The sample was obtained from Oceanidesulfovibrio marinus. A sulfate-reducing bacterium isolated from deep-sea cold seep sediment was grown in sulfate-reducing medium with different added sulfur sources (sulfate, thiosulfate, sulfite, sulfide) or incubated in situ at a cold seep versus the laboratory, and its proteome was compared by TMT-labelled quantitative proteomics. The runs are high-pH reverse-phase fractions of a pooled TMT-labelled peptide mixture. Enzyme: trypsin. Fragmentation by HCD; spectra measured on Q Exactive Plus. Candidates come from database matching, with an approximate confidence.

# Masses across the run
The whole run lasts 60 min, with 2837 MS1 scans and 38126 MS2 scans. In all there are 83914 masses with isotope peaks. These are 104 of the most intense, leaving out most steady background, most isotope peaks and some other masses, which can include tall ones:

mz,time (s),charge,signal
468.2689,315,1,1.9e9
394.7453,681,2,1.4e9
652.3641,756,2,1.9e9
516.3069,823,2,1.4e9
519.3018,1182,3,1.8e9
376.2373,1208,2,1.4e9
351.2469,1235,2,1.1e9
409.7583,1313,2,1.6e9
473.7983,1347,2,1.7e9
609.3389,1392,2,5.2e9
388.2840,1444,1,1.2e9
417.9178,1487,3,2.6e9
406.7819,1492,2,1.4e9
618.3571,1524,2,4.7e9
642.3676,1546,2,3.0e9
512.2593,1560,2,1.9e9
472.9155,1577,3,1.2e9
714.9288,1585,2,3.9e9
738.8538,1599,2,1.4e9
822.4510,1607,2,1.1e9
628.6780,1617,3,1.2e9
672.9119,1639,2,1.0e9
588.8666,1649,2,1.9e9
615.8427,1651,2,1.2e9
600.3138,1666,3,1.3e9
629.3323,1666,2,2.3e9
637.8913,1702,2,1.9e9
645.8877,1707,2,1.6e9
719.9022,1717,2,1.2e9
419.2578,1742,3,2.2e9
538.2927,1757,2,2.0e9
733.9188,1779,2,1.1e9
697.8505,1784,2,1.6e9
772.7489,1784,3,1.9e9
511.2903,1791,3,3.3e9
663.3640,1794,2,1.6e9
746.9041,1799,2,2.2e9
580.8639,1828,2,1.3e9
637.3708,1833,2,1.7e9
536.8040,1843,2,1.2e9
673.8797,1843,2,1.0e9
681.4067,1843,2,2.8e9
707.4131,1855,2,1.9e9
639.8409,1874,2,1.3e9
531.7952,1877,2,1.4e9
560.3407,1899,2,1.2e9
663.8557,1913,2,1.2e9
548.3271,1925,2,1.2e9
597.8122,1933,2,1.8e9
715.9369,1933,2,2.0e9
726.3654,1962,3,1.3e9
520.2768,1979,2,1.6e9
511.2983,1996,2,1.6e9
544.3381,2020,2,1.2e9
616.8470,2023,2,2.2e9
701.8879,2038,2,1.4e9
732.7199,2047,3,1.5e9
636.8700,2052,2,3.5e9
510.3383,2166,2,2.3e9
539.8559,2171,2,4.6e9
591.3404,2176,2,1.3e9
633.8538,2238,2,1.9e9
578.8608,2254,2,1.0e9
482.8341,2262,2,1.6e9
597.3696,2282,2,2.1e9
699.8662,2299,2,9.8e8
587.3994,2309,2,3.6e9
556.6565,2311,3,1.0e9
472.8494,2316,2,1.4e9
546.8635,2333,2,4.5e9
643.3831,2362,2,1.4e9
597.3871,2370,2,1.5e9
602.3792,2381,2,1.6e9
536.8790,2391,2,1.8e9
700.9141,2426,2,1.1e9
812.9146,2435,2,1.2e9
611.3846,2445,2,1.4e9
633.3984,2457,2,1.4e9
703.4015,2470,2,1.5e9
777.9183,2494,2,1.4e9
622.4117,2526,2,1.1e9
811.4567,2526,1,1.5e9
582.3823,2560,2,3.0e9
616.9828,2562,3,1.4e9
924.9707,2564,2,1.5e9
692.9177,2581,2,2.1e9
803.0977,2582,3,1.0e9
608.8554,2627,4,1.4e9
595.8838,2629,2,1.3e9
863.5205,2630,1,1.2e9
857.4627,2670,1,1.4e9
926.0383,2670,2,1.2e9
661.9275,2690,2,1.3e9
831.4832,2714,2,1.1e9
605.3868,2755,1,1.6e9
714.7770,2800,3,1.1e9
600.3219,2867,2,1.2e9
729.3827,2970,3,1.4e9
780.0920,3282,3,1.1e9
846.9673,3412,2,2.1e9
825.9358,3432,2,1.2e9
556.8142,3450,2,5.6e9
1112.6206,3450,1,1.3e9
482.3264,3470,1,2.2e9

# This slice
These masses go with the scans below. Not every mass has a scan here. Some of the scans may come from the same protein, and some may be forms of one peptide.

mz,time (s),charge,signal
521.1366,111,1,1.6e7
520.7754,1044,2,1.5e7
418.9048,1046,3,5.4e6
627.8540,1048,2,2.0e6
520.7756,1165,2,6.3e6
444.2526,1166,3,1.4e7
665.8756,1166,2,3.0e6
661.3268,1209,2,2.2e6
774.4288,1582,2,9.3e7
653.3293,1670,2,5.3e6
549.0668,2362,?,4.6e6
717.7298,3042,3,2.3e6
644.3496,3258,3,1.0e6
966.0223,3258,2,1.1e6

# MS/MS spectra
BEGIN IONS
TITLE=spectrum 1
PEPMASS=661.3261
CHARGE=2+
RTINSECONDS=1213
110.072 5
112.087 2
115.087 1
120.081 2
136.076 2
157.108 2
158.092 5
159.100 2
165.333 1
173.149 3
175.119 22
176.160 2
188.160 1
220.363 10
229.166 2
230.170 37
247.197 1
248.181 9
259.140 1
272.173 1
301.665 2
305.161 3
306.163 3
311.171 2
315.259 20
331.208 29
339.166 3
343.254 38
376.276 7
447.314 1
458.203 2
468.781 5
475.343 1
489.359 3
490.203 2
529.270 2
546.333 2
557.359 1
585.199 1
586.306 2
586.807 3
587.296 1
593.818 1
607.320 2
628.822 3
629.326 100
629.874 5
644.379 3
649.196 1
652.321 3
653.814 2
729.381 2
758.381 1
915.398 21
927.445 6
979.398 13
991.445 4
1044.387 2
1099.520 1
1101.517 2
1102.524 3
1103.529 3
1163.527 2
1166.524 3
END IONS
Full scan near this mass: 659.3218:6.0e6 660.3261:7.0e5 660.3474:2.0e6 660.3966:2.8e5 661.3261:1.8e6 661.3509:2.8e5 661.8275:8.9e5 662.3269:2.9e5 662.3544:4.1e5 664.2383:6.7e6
Putative peptide: (+229.16)-IPC(+57.02)EM(+15.99)DGVR - 45%; anything else - 55%
Interpreted peaks: 629.33: parent-CH4SO²⁺ | 343.25: b1 | 230.17: intact tag | 331.21: y3 | 175.12: y1 | 915.40: y8-CH4SO | 315.26: a1 | 979.40: y8 | 927.45: b6-CH4SO | 158.09: y1-NH3 | 991.45: b6 | 652.32: parent-H2O²⁺ | 729.38: b4 | 112.09: immonium R-NH3 | 529.27: y5-CH4SO | 490.20: y8²⁺ | 157.11: y1-H2O | 458.20: y8-CH4SO²⁺ | 649.20: int(PC(+57.02)EM(+15.99)D)

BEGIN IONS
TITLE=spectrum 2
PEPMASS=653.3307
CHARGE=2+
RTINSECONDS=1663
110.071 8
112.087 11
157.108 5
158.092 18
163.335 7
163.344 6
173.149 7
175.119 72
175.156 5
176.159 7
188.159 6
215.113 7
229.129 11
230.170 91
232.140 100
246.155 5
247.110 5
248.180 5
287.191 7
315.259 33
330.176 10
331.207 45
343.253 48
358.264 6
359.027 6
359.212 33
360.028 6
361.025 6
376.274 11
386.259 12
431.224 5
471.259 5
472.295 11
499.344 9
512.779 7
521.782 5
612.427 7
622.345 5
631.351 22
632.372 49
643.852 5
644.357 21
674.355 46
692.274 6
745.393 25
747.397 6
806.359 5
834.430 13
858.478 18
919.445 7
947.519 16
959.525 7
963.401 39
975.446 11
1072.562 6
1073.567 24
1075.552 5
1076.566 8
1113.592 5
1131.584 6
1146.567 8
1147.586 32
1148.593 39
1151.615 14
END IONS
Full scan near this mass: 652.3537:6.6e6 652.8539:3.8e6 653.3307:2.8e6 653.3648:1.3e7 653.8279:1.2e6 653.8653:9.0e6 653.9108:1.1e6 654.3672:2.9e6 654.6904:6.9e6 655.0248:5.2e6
Putative peptide: (+229.16)-IPC(+57.02)EMDGVR - 35%; anything else - 65%
Interpreted peaks: 230.17: intact tag | 175.12: y1 | 343.25: b1 | 331.21: y3 | 963.40: y8 | 315.26: a1 | 158.09: y1-NH3 | 975.45: b6 | 112.09: immonium R-NH3 | 157.11: y1-H2O
Another precursor seems to contribute: (+229.16)-ELSDALTTAR, charge 2, m/z 653.36; its peaks: 246.16: y2 | 472.30: b2 | 632.37: y6 | 674.36: b4 | 745.39: b5 | 747.40: y7 | 834.43: y8 | 858.48: b6 | 947.52: y9 | 959.53: b7

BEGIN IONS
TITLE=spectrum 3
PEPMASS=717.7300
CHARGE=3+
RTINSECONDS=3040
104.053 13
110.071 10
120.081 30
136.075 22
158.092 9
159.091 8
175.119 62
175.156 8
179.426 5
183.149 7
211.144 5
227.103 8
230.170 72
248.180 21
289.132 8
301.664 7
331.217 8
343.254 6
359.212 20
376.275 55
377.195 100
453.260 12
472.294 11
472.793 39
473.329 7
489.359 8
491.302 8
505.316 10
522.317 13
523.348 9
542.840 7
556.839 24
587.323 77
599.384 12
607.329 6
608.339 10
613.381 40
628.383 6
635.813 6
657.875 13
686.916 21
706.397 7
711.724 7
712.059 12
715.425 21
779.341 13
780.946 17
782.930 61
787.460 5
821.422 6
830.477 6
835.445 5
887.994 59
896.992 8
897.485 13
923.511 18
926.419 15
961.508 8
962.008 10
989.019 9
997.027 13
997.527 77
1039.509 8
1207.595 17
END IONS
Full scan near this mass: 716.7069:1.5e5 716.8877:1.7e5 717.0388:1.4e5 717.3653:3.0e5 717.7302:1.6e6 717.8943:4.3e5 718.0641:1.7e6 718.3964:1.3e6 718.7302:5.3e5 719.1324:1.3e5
Putative peptide: (+229.16)-ELDK(+229.16)PALFGMVDAMR - 99%
Interpreted peaks: 377.20: y3 | 587.32: b3 | 230.17: intact tag | 175.12: y1 | 782.93: y12²⁺ | 887.99: b12²⁺ | 613.38: b7²⁺ | 472.79: b4²⁺ | 120.08: immonium F | 556.84: b6²⁺ | 686.92: b8²⁺ | 715.43: b9²⁺ | 359.21: b1 | 923.51: b13²⁺ | 1207.60: y11 | 780.95: b10²⁺ | 926.42: y8 | 104.05: immonium M | 712.06: parent-H2O³⁺+i | 472.29: b2 | 158.09: y1-NH3 | 896.99: y14²⁺ | 289.13: y2-NH3 | 1039.51: y9 | 331.22: a1 | 711.72: parent-H2O³⁺ | 830.48: b11²⁺

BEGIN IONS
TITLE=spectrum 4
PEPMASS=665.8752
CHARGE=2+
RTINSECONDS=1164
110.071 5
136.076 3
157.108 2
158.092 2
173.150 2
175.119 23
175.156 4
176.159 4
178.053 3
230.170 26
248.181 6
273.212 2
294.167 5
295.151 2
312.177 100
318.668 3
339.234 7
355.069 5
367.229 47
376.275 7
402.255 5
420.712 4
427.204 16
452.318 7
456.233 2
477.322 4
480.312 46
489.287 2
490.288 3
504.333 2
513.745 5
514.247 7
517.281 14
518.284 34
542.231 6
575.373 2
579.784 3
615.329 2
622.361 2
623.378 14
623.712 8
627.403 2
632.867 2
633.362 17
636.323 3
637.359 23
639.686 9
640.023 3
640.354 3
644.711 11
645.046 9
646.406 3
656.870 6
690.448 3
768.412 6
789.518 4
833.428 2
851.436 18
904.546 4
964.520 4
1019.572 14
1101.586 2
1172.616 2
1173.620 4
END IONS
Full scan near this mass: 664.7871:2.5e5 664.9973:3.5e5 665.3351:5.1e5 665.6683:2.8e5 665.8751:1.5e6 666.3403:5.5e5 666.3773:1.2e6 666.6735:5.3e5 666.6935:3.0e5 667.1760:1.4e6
Putative peptide: (+229.16)-HIPIVN(+0.98)DHR - 99%
Interpreted peaks: 312.18: y2 | 367.23: b1 | 480.31: b2 | 230.17: intact tag | 175.12: y1 | 851.44: y7 | 427.20: y3 | 1019.57: b7 | 339.23: a1 | 452.32: a2 | 656.87: parent-H2O²⁺ | 542.23: y4 | 110.07: immonium H | 294.17: y2-H2O | 904.55: b6 | 964.52: y8 | 789.52: b5 | 690.45: b4 | 158.09: y1-NH3 | 295.15: y2-NH3 | 157.11: y1-H2O | 833.43: y7-H2O

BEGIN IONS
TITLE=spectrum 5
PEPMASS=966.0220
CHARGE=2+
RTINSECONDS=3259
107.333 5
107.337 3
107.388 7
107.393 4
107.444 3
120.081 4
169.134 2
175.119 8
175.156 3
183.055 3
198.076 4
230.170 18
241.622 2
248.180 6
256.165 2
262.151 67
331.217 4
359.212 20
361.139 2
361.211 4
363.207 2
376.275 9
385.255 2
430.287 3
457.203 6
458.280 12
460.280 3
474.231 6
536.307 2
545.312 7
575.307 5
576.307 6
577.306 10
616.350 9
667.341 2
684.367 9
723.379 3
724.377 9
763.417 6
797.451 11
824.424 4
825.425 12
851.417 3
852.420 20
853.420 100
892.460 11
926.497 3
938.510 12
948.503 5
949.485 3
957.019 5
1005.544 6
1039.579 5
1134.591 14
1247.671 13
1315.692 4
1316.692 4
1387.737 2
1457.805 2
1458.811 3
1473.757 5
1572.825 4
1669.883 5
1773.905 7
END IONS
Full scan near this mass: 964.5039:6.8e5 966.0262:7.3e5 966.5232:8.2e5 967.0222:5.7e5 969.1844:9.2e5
Putative peptide: (+229.16)-EVSAFELELPLPDSR - 99%
Interpreted peaks: 262.15: y2 | 359.21: b1 | 230.17: intact tag | 1134.59: b8 | 1247.67: b9 | 458.28: b2 | 797.45: y7 | 892.46: b6 | 616.35: b4 | 684.37: y6 | 175.12: y1 | 545.31: b3 | 474.23: y4 | 457.20: y4-NH3 | 763.42: b5 | 1005.54: b7 | 1473.76: y13 | 1669.88: b13 | 1039.58: y9 | 957.02: parent-H2O²⁺ | 331.22: a1 | 1572.83: y14 | 1316.69: y11+i | 120.08: immonium F | 1315.69: y11 | 430.29: a2 | 926.50: y8 | 1458.81: b11+i | 667.34: y6-NH3 | 1457.81: b11

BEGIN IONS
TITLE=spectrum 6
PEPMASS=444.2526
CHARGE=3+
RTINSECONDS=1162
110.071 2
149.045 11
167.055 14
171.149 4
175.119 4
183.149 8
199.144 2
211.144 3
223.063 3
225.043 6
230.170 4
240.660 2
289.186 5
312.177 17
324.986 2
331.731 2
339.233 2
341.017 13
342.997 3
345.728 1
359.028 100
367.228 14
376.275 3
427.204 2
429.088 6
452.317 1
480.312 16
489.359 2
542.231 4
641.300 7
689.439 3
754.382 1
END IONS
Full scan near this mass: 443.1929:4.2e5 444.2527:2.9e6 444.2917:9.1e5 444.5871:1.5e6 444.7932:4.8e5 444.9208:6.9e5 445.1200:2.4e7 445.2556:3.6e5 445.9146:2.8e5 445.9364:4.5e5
Same neutral mass as scan 4, in a different charge state and at about the same time. The peaks in common include scan 4's b1, b2, y1, y2, y3 and y4.
Putative peptide: (+229.16)-HIPIVN(+0.98)DHR - 99%
Interpreted peaks: 312.18: y2 | 480.31: b2 | 367.23: b1 | 641.30: y5 | 289.19: b3²⁺ | 542.23: y4 | 175.12: y1 | 230.17: intact tag | 427.20: y3 | 110.07: immonium H | 240.66: b2²⁺ | 339.23: a1 | 452.32: a2 | 754.38: y6 | 345.73: b4²⁺

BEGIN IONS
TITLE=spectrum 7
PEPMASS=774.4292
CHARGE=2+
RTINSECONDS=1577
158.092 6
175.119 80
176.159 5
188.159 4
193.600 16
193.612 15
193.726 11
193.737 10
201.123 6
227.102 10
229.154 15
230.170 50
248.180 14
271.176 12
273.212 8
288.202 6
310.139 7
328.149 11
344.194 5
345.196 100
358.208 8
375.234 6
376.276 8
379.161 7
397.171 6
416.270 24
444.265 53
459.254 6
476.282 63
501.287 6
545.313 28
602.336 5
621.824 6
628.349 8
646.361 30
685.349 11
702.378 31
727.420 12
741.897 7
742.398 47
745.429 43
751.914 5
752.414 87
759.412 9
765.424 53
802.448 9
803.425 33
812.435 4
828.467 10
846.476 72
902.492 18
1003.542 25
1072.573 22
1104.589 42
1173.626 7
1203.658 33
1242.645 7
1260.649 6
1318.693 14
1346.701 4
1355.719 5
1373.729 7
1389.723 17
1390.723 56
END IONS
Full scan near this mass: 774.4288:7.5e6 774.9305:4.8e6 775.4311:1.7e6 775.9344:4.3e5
Putative peptide: (+229.16)-DVTTVTPETSIR - 99%
Interpreted peaks: 345.20: b1 | 175.12: y1 | 846.48: b6 | 476.28: y4 | 765.42: parent-H2O²⁺ | 444.27: b2 | 230.17: intact tag | 745.43: b5 | 1104.59: y10 | 803.43: y7 | 1203.66: y11 | 702.38: y6 | 646.36: b4 | 545.31: b3 | 1003.54: y9 | 416.27: a2 | 1072.57: b8 | 902.49: y8 | 727.42: b5-H2O | 271.18: y2-NH3 | 685.35: y6-NH3 | 328.15: int(TPE) | 828.47: b6-H2O | 227.10: int(PE) | 358.21: y3-NH3 | 628.35: b4-H2O | 310.14: int(TPE-H2O) | 1373.73: b11 | 1242.65: b10-H2O | 1173.63: b9 | 288.20: y2 | 158.09: y1-NH3 | 1260.65: b10 | 201.12: int(VT) | 459.25: y4-NH3 | 375.23: y3 | 602.34: y11²⁺ | 1355.72: b11-H2O

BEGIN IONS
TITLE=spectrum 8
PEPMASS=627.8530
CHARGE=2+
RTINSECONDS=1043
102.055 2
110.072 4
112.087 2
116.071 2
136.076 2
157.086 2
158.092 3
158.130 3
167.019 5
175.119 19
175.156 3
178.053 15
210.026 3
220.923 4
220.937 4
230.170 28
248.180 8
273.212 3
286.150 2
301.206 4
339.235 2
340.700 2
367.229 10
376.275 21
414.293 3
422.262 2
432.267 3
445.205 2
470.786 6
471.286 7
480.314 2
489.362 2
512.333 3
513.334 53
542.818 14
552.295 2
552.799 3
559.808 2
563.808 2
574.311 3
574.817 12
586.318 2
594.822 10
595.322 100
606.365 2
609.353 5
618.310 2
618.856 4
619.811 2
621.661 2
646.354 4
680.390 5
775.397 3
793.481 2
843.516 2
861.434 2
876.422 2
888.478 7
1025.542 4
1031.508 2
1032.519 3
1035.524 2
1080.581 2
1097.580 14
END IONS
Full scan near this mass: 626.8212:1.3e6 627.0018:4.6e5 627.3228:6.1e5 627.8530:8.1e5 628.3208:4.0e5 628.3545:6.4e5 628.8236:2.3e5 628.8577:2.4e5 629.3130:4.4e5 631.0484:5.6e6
Putative peptide: (+229.16)-HLEAITGER - 99%
Interpreted peaks: 230.17: intact tag | 175.12: y1 | 367.23: b1 | 888.48: y8 | 609.35: b3 | 680.39: b4 | 110.07: immonium H | 618.86: parent-H2O²⁺ | 646.35: y6 | 158.09: y1-NH3 | 775.40: y7 | 340.70: b4²⁺ | 112.09: immonium R-NH3 | 480.31: b2 | 339.24: a1 | 793.48: b5 | 1080.58: b8 | 445.21: y4-NH3 | 286.15: y2-H2O | 102.06: immonium E

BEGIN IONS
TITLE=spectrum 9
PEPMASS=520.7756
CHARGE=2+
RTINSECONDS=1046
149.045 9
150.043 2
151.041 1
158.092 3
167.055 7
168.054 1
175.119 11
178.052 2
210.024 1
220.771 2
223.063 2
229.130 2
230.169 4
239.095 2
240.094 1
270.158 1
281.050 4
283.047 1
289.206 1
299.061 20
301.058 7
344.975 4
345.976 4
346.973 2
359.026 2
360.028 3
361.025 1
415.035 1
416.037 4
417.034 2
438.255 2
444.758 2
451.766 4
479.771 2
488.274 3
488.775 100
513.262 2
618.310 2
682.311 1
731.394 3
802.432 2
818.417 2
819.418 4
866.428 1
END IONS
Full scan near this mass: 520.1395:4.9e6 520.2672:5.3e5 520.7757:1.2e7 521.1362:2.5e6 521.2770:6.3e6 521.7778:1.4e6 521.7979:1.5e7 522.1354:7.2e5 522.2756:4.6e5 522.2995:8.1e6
Putative peptide: (+229.16)-SMM(+15.99)SLAR - 55%; (+229.16)-SM(+15.99)MSLAR - 35%
Interpreted peaks under the best match: 488.78: parent-CH4SO²⁺ | 175.12: y1 | 230.17: intact tag | 731.39: b5-CH4SO | 158.09: y1-NH3 | 802.43: b6-CH4SO | 229.13: y2-NH3 | 618.31: b4-CH4SO | 682.31: b4 | 289.21: a1 | 866.43: b6

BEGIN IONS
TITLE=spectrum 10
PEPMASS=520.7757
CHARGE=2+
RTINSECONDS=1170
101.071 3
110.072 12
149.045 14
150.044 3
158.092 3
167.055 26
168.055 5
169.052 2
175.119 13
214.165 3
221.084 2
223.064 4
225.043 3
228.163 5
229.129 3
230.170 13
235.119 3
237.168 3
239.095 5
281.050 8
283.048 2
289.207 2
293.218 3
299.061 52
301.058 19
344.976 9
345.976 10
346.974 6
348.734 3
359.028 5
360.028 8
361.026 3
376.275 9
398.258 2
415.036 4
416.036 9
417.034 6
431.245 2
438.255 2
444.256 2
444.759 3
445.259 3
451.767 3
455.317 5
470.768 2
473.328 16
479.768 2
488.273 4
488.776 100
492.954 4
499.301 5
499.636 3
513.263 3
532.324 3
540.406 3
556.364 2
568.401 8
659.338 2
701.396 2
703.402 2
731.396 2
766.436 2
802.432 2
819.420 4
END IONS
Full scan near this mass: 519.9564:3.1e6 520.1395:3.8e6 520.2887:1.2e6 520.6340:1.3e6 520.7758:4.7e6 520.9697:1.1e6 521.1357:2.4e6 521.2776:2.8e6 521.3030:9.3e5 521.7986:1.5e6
Putative peptide: (+229.16)-SM(+15.99)MSLAR - 30%; (+229.16)-SMM(+15.99)SLAR - 30%; anything else - 40%
Interpreted peaks under the best match: 488.78: parent-CH4SO²⁺ | 175.12: y1 | 230.17: intact tag | 158.09: y1-NH3 | 229.13: y2-NH3 | 731.40: b5-CH4SO | 289.21: a1 | 802.43: b6-CH4SO

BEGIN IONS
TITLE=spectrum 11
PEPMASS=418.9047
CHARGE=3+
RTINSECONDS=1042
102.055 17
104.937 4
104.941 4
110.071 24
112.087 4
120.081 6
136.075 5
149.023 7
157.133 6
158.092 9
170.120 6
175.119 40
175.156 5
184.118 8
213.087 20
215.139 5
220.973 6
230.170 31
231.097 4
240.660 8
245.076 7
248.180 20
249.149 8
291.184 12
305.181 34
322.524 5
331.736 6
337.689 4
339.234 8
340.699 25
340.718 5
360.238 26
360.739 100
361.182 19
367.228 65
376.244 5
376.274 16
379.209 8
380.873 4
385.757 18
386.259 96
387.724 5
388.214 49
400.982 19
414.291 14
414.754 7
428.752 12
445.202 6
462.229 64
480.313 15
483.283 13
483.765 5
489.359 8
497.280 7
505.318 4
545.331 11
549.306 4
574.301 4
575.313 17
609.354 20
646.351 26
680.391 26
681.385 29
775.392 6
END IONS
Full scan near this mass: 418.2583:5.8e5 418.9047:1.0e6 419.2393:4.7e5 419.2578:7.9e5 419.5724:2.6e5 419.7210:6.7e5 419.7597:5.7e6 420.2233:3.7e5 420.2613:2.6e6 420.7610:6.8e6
Same neutral mass as scan 8, at another charge and at about the same time. Recurring here: that scan's b1, b2, b3, b4, b4²⁺, y1, y6 and y7.
Putative peptide: (+229.16)-HLEAITGER - 99%
Interpreted peaks: 367.23: b1 | 462.23: y4 | 175.12: y1 | 305.18: b3²⁺ | 230.17: intact tag | 680.39: b4 | 646.35: y6 | 340.70: b4²⁺ | 110.07: immonium H | 609.35: b3 | 361.18: y3 | 575.31: y5 | 102.06: immonium E | 480.31: b2 | 158.09: y1-NH3 | 184.12: b1²⁺ | 339.23: a1 | 240.66: b2²⁺ | 775.39: y7 | 445.20: y4-NH3 | 112.09: immonium R-NH3

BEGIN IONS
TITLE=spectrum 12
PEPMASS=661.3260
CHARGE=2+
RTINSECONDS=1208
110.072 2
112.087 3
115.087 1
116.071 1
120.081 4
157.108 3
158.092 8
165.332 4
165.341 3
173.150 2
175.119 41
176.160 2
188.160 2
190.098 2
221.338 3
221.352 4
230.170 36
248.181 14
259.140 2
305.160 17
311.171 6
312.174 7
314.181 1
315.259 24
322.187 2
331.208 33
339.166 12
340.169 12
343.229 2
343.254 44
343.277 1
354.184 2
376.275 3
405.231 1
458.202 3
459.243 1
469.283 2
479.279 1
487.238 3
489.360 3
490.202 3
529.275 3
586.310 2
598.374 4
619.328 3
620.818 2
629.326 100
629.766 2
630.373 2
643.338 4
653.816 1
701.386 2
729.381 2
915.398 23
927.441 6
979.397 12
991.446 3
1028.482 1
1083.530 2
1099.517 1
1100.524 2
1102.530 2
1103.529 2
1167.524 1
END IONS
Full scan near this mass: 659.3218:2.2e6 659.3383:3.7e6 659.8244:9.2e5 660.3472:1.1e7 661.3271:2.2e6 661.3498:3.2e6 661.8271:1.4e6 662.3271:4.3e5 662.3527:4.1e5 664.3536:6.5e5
Putative peptide: (+229.16)-IPC(+57.02)EM(+15.99)DGVR - 40%; anything else - 60%
Interpreted peaks: 629.33: parent-CH4SO²⁺ | 343.25: b1 | 175.12: y1 | 230.17: intact tag | 331.21: y3 | 315.26: a1 | 915.40: y8-CH4SO | 979.40: y8 | 158.09: y1-NH3 | 927.44: b6-CH4SO | 112.09: immonium R-NH3 | 490.20: y8²⁺ | 991.45: b6 | 157.11: y1-H2O | 529.28: y5-CH4SO | 458.20: y8-CH4SO²⁺ | 701.39: a4 | 1083.53: b8-CH4SO | 729.38: b4 | 314.18: y3-NH3

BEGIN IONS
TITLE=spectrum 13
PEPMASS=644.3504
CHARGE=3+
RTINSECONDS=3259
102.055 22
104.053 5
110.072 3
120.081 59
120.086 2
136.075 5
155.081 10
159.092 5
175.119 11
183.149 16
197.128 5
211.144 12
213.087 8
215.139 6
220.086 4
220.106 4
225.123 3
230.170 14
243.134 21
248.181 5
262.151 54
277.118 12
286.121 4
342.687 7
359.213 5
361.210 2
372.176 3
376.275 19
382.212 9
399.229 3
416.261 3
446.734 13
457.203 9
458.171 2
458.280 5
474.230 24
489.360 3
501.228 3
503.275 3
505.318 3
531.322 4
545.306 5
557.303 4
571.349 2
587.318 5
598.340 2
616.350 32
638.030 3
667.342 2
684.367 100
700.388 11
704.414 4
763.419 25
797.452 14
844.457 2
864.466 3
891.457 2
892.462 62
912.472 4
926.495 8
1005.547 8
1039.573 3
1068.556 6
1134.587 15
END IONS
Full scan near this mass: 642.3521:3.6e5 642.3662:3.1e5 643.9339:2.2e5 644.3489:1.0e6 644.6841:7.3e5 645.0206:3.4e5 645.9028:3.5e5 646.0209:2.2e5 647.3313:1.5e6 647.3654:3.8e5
The same neutral mass as scan 5, in a different charge state and at about the same time. Recurring here: that scan's b8, y1, y2, y4, y6, y7, y8 and y9.
Putative peptide: (+229.16)-EVSAFELELPLPDSR - 99%
Interpreted peaks: 684.37: y6 | 892.46: b6 | 120.08: immonium F | 262.15: y2 | 616.35: b4 | 763.42: b5 | 474.23: y4 | 102.06: immonium E | 243.13: int(EL) | 183.15: int(LP-CO) | 1134.59: b8 | 230.17: intact tag | 797.45: y7 | 211.14: int(LP) | 277.12: int(FE) | 175.12: y1 | 457.20: y4-NH3 | 926.50: y8 | 1005.55: b7 | 213.09: int(PD) | 342.69: y6²⁺ | 215.14: int(EL-CO) | 359.21: b1 | 587.32: y5 | 458.28: b2 | 372.18: int(ELE) | 1039.57: y9 | 225.12: int(EL-H2O) | 399.23: y7²⁺ | 864.47: a6 | 667.34: y6-NH3 | 598.34: b4-H2O

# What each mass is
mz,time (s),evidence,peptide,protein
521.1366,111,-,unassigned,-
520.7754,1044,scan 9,(+229.16)-SMM(+15.99)SLAR (site uncertain),CBS domain-containing protein (A0A6P1ZLU2)
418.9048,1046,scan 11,(+229.16)-HLEAITGER,Phosphoenolpyruvate synthase (A0ABX6NG78)
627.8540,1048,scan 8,(+229.16)-HLEAITGER,Phosphoenolpyruvate synthase (A0ABX6NG78)
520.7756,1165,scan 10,(+229.16)-SM(+15.99)MSLAR (only a guess),"CBS domain-containing protein (A0A6P1ZLU2), if the peptide is right"
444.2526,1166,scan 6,(+229.16)-HIPIVN(+0.98)DHR,CBS domain-containing protein (A0A6P1ZLU2)
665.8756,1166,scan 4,(+229.16)-HIPIVN(+0.98)DHR,CBS domain-containing protein (A0A6P1ZLU2)
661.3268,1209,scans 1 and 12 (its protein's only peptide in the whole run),(+229.16)-IPC(+57.02)EM(+15.99)DGVR (only a guess),"Type I-E CRISPR-associated endoribonuclease Cas2 (A0ABX6NDZ6), if the peptide is right (rests on one peptide)"
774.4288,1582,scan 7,(+229.16)-DVTTVTPETSIR,CBS domain-containing protein (A0A6P1ZLU2)
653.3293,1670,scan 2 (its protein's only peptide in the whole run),(+229.16)-IPC(+57.02)EMDGVR (only a guess),"Type I-E CRISPR-associated endoribonuclease Cas2 (A0ABX6NDZ6), if the peptide is right (rests on one peptide)"
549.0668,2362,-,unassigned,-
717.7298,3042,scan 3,(+229.16)-ELDK(+229.16)PALFGMVDAMR,Phosphoenolpyruvate synthase (A0ABX6NG78)
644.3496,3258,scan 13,(+229.16)-EVSAFELELPLPDSR,Phosphoenolpyruvate synthase (A0ABX6NG78)
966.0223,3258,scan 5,(+229.16)-EVSAFELELPLPDSR,Phosphoenolpyruvate synthase (A0ABX6NG78)

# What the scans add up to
- Scans 3, 5, 8, 11 and 13: 3 peptides of Phosphoenolpyruvate synthase (E8L03_12115, A0ABX6NG78). These scans cover residues 90-98, 451-465 and 549-563 of its 881 residues.
- Scans 4, 6, 7 and 9: 3 peptides of CBS domain-containing protein (DQK91_06925, A0A6P1ZLU2). These scans cover residues 26-32, 35-43 and 86-97 of its 153 residues. Scan 10 may belong here too.